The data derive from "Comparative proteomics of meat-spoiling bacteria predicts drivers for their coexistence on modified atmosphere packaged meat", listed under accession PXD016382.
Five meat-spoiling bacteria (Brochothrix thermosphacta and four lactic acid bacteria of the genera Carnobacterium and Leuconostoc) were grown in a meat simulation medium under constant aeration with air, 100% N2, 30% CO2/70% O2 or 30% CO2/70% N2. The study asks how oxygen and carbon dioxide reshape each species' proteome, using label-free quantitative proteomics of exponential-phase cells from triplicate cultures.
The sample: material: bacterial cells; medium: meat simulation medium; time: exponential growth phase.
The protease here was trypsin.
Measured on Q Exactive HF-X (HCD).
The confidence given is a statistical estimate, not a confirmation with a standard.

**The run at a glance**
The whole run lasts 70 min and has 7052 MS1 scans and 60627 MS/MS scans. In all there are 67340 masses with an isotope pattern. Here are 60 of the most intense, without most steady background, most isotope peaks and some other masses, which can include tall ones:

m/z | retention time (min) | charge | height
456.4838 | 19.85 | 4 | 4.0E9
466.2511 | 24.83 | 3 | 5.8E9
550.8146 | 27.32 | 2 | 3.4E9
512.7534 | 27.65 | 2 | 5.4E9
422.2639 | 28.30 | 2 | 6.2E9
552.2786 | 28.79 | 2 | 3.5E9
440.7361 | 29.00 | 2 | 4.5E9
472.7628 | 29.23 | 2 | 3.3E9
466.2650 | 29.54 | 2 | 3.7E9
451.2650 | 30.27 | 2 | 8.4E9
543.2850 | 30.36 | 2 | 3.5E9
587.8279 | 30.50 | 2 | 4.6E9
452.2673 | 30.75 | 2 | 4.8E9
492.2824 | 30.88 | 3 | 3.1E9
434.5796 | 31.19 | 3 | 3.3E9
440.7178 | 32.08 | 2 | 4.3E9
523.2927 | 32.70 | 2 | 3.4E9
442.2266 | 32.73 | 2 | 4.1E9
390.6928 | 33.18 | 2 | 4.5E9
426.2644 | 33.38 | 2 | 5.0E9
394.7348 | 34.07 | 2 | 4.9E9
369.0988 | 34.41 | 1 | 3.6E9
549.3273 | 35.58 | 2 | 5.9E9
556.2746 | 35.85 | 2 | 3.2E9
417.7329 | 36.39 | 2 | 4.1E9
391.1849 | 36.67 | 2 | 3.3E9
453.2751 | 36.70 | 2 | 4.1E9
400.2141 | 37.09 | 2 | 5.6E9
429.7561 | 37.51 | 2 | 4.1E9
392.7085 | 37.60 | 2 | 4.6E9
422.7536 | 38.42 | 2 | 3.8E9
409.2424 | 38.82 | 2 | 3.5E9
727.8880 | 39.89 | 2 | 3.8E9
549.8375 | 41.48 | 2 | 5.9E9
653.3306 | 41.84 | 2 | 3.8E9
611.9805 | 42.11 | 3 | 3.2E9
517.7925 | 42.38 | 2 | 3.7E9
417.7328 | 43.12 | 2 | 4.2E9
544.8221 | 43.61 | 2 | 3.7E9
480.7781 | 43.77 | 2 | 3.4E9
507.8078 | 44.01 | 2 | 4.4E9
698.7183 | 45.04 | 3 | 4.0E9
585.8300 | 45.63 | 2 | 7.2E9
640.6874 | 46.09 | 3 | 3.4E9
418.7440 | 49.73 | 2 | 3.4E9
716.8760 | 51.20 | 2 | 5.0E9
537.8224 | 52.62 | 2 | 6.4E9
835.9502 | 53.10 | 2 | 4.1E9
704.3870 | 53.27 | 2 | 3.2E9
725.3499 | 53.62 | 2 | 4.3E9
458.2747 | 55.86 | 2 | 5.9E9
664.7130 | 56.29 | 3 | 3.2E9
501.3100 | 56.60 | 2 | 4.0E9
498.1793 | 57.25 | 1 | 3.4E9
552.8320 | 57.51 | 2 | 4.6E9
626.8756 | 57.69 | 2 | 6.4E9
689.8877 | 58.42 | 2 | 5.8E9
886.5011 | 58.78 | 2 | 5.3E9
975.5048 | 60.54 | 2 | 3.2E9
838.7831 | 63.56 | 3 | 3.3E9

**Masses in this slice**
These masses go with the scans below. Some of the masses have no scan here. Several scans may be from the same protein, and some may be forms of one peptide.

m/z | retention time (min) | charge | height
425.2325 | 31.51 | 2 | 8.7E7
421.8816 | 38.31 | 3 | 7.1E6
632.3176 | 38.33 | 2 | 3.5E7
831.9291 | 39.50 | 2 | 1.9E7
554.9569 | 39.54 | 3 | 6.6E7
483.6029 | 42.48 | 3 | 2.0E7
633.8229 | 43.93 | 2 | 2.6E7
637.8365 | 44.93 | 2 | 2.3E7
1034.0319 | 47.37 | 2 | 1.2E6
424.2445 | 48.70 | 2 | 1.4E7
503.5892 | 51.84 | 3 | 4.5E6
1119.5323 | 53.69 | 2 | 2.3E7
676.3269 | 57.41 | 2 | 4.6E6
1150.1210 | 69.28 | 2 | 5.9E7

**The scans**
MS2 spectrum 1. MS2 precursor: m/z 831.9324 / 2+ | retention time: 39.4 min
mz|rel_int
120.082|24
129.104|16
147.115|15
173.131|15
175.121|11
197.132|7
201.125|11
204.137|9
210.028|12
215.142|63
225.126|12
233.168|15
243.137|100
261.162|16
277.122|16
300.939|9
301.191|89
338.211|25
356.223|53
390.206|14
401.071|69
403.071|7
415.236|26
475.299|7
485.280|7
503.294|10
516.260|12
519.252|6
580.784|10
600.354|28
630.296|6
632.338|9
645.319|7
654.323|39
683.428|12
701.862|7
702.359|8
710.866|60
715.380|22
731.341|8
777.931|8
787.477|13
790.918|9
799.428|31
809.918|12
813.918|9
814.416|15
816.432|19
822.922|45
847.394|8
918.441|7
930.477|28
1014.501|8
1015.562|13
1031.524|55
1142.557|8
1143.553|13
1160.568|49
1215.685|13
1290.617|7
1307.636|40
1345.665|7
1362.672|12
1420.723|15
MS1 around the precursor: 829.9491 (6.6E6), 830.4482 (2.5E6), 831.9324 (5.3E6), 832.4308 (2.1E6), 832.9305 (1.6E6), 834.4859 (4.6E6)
Sequence: EILFETNTDGKNPGK
Certainty: firm, 99%
Identified fragments:
120.082 → imm F
129.104 → y1-H2O
147.115 → y1
204.137 → y2
215.142 → a2
225.126 → b2-H2O
233.168 → internal-LF-CO
243.137 → b2
261.162 → internal-LF
277.122 → internal-FE
301.191 → y3
338.211 → b3-H2O
356.223 → b3
390.206 → internal-LFE
415.236 → y4
475.299 → a4
485.280 → b4-H2O
503.294 → b4
516.260 → y10 2+
580.784 → y11 2+
600.354 → y6
632.338 → b5
645.319 → y12-H2O 2+
654.323 → y12 2+
701.862 → y13-H2O 2+
702.359 → y13-NH3 2+
710.866 → y13 2+
715.380 → y7
816.432 → y8
822.922 → precursor-H2O 2+
930.477 → y9
1014.501 → y10-NH3
1031.524 → y10
1142.557 → y11-H2O
1160.568 → y11
1290.617 → y12-NH3
1307.636 → y12
1362.672 → b12
1420.723 → y13

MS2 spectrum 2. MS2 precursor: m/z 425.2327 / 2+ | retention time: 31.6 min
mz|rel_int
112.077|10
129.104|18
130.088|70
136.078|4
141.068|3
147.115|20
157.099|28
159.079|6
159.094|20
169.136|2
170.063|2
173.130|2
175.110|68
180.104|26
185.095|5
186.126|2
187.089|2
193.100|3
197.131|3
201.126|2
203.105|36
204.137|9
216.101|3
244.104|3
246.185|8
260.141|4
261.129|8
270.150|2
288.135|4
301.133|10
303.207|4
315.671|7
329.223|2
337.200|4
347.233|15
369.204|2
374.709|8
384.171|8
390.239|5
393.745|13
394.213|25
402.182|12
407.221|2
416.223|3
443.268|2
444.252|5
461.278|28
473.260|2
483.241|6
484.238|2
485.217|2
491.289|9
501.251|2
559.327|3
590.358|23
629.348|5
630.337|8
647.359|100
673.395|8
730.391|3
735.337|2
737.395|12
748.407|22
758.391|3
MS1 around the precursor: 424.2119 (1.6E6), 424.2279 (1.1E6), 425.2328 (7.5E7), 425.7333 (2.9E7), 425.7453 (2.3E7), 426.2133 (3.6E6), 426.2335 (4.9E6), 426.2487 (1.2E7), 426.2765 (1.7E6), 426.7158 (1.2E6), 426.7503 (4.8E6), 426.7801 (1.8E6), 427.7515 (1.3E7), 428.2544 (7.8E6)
Sequence: TTWNTVK
Certainty: firm, 99%
Identified fragments:
129.104 → y1-H2O
130.088 → y1-NH3
147.115 → y1
159.094 → imm W
173.130 → internal-TV-CO
175.110 → a2
185.095 → b2-H2O
201.126 → internal-TV
203.105 → b2
216.101 → internal-NT
246.185 → y2
260.141 → internal-TW-CO
288.135 → internal-TW
301.133 → internal-WN
315.671 → y5-NH3 2+
329.223 → y3-H2O
347.233 → y3
374.709 → y6 2+
384.171 → internal-TWN-H2O
402.182 → internal-TWN
416.223 → precursor-H2O 2+
443.268 → y4-H2O
444.252 → y4-NH3
461.278 → y4
485.217 → b4-H2O
501.251 → internal-WNTV
629.348 → y5-H2O
630.337 → y5-NH3
647.359 → y5
730.391 → y6-H2O
748.407 → y6
Probable co-eluting peptide: IM(ox)VTSVGK, 2+, precursor 425.75. Ions: y2 204.137, b2 261.129, y3 303.207, y4 390.239, y5 491.289, y6 590.358, y7 737.395

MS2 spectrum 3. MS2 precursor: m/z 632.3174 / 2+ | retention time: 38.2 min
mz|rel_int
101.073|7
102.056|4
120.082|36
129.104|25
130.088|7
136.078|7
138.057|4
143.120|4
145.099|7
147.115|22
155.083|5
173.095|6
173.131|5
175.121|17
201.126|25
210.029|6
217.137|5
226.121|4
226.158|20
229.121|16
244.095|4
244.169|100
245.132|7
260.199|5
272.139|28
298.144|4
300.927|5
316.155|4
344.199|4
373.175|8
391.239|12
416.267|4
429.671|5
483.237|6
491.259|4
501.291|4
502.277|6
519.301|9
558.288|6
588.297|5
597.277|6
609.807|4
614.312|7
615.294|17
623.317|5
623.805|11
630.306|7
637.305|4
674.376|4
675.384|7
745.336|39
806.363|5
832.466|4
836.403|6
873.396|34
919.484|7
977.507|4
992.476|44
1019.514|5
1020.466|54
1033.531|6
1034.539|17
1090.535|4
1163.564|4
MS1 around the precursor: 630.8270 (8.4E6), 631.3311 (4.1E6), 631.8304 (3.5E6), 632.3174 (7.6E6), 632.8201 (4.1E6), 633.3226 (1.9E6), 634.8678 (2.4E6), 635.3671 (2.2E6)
Sequence: RDPNFDQFPK
Certainty: firm, 99%
Identified fragments:
101.073 → imm Q
120.082 → imm F
129.104 → y1-H2O
130.088 → y1-NH3
147.115 → y1
217.137 → internal-FP-CO
226.158 → y2-H2O
244.095 → internal-DQ
244.169 → y2
245.132 → internal-FP
272.139 → b2
373.175 → b6 2+
391.239 → y3
483.237 → b4
501.291 → y4-H2O
502.277 → y4-NH3
519.301 → y4
623.317 → precursor-H2O 2+
623.805 → precursor-NH3 2+
630.306 → b5
745.336 → b6
873.396 → b7
992.476 → a8
1020.466 → b8

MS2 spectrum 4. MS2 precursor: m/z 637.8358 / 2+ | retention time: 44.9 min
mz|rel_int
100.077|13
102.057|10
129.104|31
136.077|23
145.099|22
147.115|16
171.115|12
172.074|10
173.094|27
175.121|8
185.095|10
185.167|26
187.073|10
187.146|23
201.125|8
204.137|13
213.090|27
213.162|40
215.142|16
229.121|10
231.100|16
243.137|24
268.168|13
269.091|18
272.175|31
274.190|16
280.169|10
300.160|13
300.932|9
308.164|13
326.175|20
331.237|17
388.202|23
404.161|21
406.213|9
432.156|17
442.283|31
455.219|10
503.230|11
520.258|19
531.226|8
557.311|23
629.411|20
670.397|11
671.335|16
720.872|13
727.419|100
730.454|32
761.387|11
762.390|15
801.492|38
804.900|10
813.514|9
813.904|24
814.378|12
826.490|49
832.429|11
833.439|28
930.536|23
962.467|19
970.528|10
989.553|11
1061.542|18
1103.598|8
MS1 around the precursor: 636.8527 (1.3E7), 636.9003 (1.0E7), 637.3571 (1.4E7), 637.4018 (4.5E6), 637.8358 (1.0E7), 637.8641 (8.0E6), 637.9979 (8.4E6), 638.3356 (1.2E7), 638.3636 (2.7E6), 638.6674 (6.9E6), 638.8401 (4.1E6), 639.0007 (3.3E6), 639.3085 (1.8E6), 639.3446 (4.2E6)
Sequence: GNGGYVGIDGIPR
Certainty: firm, 99%
Identified fragments:
136.077 → imm Y
172.074 → b2
175.121 → y1
268.168 → internal-GIP
269.091 → b4-NH3
272.175 → y2
432.156 → b5-NH3
442.283 → y4
531.226 → b6-NH3
557.311 → y5
670.397 → y6
727.419 → y7
826.490 → y8
989.553 → y9
1103.598 → y11
Probable co-eluting peptide: ETLEATGAAVALK, 2+, precursor 637.36. Ions: y1 147.115, b2 231.100, y3 331.237, y8 730.454, y9 801.492, y10 930.536

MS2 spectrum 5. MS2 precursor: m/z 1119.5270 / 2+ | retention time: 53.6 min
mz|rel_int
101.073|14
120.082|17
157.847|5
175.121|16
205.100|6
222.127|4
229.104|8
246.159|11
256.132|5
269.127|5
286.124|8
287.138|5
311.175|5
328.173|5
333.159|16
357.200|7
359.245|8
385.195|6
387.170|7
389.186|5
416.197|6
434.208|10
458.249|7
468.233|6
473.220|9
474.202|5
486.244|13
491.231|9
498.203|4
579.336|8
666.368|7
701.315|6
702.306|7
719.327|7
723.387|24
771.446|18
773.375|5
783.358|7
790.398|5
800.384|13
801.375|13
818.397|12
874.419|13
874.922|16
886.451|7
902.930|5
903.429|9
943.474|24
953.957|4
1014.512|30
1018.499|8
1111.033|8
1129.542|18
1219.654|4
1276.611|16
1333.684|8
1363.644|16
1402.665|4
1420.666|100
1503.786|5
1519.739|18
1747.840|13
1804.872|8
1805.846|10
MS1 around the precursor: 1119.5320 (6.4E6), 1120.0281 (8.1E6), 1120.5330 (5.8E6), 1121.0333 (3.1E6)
Sequence: FGQTGPMVGSFDAGYGSGYLAR
Certainty: good, 90%
Identified fragments:
101.073 → imm Q
120.082 → imm F
175.121 → y1
205.100 → b2
229.104 → internal-PM
246.159 → y2
256.132 → internal-TGP
269.127 → internal-GQT-H2O
286.124 → internal-GPM
287.138 → internal-GQT
328.173 → internal-PMV
333.159 → b3
359.245 → y3
385.195 → internal-GPMV
416.197 → b4-H2O
434.208 → b4
473.220 → b5-H2O
474.202 → b5-NH3
491.231 → b5
579.336 → y5
666.368 → y6
701.315 → b7-H2O
702.306 → b7-NH3
719.327 → b7
723.387 → y7
790.398 → a8
800.384 → b8-H2O
801.375 → b8-NH3
818.397 → b8
874.419 → y17 2+
874.922 → y17 2+ iso1
886.451 → y8
902.930 → y18 2+
903.429 → y18 2+ iso1
943.474 → y9
1014.512 → y10
1129.542 → y11
1276.611 → y12
1363.644 → y13
1402.665 → y14-H2O
1420.666 → y14
1519.739 → y15
1747.840 → y17

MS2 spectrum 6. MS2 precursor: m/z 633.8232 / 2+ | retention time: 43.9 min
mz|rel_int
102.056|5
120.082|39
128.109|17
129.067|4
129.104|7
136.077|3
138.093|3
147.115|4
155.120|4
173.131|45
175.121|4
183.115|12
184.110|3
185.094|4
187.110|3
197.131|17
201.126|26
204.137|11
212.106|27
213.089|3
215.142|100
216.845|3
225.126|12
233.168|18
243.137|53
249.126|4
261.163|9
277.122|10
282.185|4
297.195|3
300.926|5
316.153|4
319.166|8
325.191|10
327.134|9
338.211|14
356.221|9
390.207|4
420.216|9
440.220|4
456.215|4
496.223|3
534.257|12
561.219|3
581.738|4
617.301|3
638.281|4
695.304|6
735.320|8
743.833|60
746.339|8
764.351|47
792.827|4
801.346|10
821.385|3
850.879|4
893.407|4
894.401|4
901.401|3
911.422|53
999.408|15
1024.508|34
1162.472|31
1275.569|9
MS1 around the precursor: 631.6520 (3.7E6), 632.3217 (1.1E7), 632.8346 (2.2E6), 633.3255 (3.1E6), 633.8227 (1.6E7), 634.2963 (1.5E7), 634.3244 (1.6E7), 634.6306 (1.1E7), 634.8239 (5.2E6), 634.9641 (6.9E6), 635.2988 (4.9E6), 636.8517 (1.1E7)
Compared with scan 1, this peptide measures about 396.22 Da lighter. Shared peaks include that scan's b2, b3, y1 and y2. Moved by the same mass: scan 1's y7 to 319.166 (y3 here), y8 to 420.216 (y4 here), y9 to 534.257 (y5 here), y11 to 764.351 (y7 here), y12 to 911.422 (y8 here).
Sequence: EILFETNTDGK
Certainty: firm, 99%
Identified fragments:
102.056 → a1
120.082 → imm F
129.104 → y1-H2O
147.115 → y1
187.110 → y2-NH3
204.137 → y2
215.142 → a2
225.126 → b2-H2O
233.168 → internal-LF-CO
243.137 → b2
249.126 → internal-FE-CO
261.163 → internal-LF
277.122 → internal-FE
319.166 → y3
338.211 → b3-H2O
356.221 → b3
390.207 → internal-LFE
420.216 → y4
456.215 → y8 2+
534.257 → y5
617.301 → y6-H2O
746.339 → y7-H2O
764.351 → y7
893.407 → y8-H2O
894.401 → y8-NH3
911.422 → y8
1024.508 → y9

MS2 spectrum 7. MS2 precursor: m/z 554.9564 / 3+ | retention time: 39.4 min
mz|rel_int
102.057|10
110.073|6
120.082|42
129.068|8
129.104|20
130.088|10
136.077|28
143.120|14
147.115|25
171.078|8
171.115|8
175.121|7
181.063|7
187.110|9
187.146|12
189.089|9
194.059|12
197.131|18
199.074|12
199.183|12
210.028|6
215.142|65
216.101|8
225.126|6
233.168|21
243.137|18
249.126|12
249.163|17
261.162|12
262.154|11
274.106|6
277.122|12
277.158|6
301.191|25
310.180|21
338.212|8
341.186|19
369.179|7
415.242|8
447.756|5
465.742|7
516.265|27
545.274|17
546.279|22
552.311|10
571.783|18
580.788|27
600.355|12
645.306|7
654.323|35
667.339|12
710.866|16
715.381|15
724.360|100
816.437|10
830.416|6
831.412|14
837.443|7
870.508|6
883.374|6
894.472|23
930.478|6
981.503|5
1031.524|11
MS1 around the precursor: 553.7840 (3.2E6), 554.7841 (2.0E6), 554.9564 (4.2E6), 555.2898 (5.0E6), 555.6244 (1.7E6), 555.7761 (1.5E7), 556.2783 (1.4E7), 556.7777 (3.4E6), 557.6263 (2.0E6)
The same neutral mass as scan 1, in a different charge state and at about the same time. Recurring here: that scan's y7, y8, y9, y10, y10 2+, y11 2+, y12 2+ and y13 2+.
Sequence: EILFETNTDGKNPGK
Certainty: firm, 99%
Identified fragments:
102.057 → a1
120.082 → imm F
129.104 → y1-H2O
130.088 → y1-NH3
147.115 → y1
187.110 → y2-NH3
215.142 → a2
216.101 → internal-TN
225.126 → b2-H2O
233.168 → internal-LF-CO
243.137 → b2
249.126 → internal-FE-CO
261.162 → internal-LF
277.122 → internal-FE
301.191 → y3
338.212 → b3-H2O
465.742 → y9 2+
516.265 → y10 2+
571.783 → y11-H2O 2+
580.788 → y11 2+
600.355 → y6
654.323 → y12 2+
710.866 → y13 2+
715.381 → y7
816.437 → y8
930.478 → y9
1031.524 → y10
Probable co-eluting peptide: ESGLGDEIYK, 2+, precursor 555.78. Ions: b3 274.106, y2 310.180, y4 552.311, y5 667.339, y6 724.360, y7 837.443, y8 894.472, y9 981.503

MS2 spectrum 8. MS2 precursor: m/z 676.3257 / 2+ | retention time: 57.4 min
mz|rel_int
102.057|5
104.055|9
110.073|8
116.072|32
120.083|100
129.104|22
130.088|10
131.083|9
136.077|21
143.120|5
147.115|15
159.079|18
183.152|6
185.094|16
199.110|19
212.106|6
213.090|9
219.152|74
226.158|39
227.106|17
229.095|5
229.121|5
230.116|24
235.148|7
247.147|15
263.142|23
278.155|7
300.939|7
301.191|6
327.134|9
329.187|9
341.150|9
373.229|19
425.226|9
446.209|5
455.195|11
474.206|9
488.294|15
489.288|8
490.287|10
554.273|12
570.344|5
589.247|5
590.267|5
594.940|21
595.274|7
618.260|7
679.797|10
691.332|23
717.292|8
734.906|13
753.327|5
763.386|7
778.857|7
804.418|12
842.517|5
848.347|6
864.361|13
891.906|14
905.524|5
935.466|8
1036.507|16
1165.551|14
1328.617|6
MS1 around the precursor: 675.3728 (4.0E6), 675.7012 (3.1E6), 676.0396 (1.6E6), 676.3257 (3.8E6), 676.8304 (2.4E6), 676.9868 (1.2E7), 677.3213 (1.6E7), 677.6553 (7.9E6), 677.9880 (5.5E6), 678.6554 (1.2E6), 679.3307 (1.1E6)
Sequence: DPNFDQFPKFP
Certainty: firm, 99%
Identified fragments:
116.072 → y1
120.083 → imm F
185.094 → a2
213.090 → b2
263.142 → y2
327.134 → b3
373.229 → y3-H2O
446.209 → a4
474.206 → b4
488.294 → y4
717.292 → b6
864.361 → b7

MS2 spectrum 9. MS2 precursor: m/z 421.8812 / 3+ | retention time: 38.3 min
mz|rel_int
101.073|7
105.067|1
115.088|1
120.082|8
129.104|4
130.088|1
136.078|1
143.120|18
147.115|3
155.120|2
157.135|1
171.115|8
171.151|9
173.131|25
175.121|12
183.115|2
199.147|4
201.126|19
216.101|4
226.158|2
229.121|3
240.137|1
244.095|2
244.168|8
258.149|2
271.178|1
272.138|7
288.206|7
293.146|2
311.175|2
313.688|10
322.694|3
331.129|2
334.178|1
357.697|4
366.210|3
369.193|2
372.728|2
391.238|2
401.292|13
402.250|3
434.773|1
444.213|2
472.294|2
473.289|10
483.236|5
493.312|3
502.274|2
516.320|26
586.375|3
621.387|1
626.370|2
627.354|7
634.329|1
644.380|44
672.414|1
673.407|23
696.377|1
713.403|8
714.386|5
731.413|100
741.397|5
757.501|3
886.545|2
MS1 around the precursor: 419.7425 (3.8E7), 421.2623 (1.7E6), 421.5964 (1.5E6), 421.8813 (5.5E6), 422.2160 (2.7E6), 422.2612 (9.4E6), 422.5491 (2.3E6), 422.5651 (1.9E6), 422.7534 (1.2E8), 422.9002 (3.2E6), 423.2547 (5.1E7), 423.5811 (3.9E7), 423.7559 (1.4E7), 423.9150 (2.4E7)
Same neutral mass as scan 3, at another charge and at about the same time. Shared peaks include that scan's b2, b4, y1, y2 and y3.
Sequence: RDPNFDQFPK
Certainty: good, 90%
Identified fragments:
101.073 → imm Q
120.082 → imm F
129.104 → y1-H2O
130.088 → y1-NH3
147.115 → y1
226.158 → y2-H2O
244.168 → y2
272.138 → b2
369.193 → b3
391.238 → y3
483.236 → b4
502.274 → y4-NH3
634.329 → y5

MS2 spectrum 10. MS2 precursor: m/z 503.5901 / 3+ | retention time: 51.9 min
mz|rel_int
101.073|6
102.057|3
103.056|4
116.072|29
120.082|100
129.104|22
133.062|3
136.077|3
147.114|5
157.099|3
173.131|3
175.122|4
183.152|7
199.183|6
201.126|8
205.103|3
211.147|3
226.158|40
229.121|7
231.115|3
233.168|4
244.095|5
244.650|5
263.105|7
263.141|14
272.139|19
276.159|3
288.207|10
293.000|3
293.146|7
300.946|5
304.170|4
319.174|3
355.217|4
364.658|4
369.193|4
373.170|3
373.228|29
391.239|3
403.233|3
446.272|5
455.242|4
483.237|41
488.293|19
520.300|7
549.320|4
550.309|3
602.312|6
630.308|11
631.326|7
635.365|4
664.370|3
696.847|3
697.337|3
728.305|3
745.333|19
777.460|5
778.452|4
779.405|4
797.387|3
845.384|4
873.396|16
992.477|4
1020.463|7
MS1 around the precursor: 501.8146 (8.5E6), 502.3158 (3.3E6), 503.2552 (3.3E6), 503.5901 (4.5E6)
Sequence: RDPNFDQFPKFP picked at isotope +1
Certainty: firm, 99%
Identified fragments:
101.073 → imm Q
116.072 → y1
120.082 → imm F
226.158 → internal-PK
244.095 → internal-DQ
244.650 → y4 2+
263.105 → internal-FD
263.141 → y2
272.139 → b2
364.658 → b6-NH3 2+
369.193 → b3
373.170 → b6 2+
373.228 → y3-H2O
391.239 → y3
455.242 → a4
483.237 → b4
488.293 → y4
520.300 → internal-FPKF
602.312 → a5
630.308 → b5
635.365 → y5
696.847 → b11 2+
728.305 → b6-NH3
745.333 → b6
873.396 → b7
992.477 → a8
1020.463 → b8

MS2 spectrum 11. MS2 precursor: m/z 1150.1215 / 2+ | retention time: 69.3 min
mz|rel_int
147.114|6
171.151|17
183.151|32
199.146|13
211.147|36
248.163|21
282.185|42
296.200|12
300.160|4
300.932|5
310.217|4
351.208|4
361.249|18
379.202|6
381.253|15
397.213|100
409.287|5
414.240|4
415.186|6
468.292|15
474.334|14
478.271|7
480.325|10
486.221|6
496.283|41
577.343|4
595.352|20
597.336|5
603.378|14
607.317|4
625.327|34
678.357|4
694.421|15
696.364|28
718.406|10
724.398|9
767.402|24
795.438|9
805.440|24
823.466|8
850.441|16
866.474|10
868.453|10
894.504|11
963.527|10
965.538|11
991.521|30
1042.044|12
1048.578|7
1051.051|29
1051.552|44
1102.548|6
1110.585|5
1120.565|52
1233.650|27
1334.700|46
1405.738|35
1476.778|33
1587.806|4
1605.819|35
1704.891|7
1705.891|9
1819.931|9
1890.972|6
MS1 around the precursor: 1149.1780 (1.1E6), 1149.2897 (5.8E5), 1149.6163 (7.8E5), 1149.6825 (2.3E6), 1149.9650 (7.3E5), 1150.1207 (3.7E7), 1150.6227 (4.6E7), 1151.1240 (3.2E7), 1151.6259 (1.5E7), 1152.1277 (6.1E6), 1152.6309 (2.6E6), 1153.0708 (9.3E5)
Sequence: VVPLADVEAATIEWSDELLTK
Certainty: firm, 99%
Identified fragments:
147.114 → y1
171.151 → a2
183.151 → internal-PL-CO
199.146 → b2
211.147 → internal-PL
248.163 → y2
282.185 → internal-PLA
296.200 → b3
300.160 → internal-LAD
310.217 → internal-VPL
361.249 → y3
381.253 → internal-VPLA
397.213 → internal-PLAD
409.287 → b4
415.186 → internal-ADVE
474.334 → y4
480.325 → b5
496.283 → internal-PLADV
577.343 → b6-H2O
595.352 → b6
603.378 → y5
625.327 → internal-PLADVE
694.421 → b7
718.406 → y6
805.440 → y7
823.466 → b8
894.504 → b9
965.538 → b10
991.521 → y8
1042.044 → y19-H2O 2+
1048.578 → b11-H2O
1051.051 → y19 2+
1051.552 → y19 2+ iso1
1102.548 → y9-H2O
1120.565 → y9
1233.650 → y10
1334.700 → y11
1405.738 → y12
1476.778 → y13
1587.806 → y14-H2O
1605.819 → y14
1704.891 → y15
1705.891 → y15 iso1
1819.931 → y16

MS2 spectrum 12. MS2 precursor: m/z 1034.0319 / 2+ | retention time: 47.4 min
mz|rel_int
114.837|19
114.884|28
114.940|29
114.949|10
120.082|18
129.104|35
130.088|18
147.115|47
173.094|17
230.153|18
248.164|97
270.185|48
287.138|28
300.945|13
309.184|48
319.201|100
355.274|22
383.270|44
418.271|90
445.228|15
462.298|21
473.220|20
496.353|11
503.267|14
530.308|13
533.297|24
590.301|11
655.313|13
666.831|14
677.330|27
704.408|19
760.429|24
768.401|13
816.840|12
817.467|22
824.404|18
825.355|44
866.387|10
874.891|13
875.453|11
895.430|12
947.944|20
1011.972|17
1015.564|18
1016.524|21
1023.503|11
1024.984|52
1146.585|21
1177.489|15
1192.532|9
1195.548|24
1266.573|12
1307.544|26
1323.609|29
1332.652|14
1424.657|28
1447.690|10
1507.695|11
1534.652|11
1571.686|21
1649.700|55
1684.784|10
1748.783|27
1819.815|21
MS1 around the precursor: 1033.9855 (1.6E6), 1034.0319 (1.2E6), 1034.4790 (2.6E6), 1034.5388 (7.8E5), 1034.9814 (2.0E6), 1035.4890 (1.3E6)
Sequence: IGVIIM(ox)TGAGDQAFSSGGNQK
Certainty: good, 90%
Identified fragments:
120.082 → imm F
129.104 → y1-H2O
130.088 → y1-NH3
147.115 → y1
270.185 → b3
287.138 → internal-TGAG
355.274 → a4
383.270 → b4
496.353 → b5
503.267 → y5
590.301 → y6
677.330 → y7
824.404 → y8
895.430 → y9
1023.503 → y10
1195.548 → y12
1266.573 → y13
1323.609 → y14
1424.657 → y15
1507.695 → y16-CH4SO
1571.686 → y16
1684.784 → y17

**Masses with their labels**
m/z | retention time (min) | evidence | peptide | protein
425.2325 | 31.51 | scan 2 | TTWNTVK | menB
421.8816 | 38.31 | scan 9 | RDPNFDQFPK | menB
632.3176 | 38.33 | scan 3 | RDPNFDQFPK | menB
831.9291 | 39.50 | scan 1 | EILFETNTDGKNPGK | menB
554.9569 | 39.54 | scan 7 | EILFETNTDGKNPGK | menB
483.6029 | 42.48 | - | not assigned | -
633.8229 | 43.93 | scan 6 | EILFETNTDGK | menB
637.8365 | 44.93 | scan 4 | GNGGYVGIDGIPR | menB
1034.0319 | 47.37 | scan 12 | IGVIIM(ox)TGAGDQAFSSGGNQK | menB
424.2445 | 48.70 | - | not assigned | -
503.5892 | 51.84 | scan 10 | RDPNFDQFPKFP picked at isotope +1 | menB
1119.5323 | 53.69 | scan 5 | FGQTGPMVGSFDAGYGSGYLAR | menB
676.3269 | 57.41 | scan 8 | DPNFDQFPKFP | menB
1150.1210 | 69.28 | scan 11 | VVPLADVEAATIEWSDELLTK | a variant or close relative of menB

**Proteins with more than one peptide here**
- Scans 1, 2, 3, 4, 5, 6, 7, 8, 9, 10, 11 and 12: 10 peptides of 1,4-dihydroxy-2-naphthoyl-CoA synthase (menB, A0AB35FYJ3) or of its close relatives.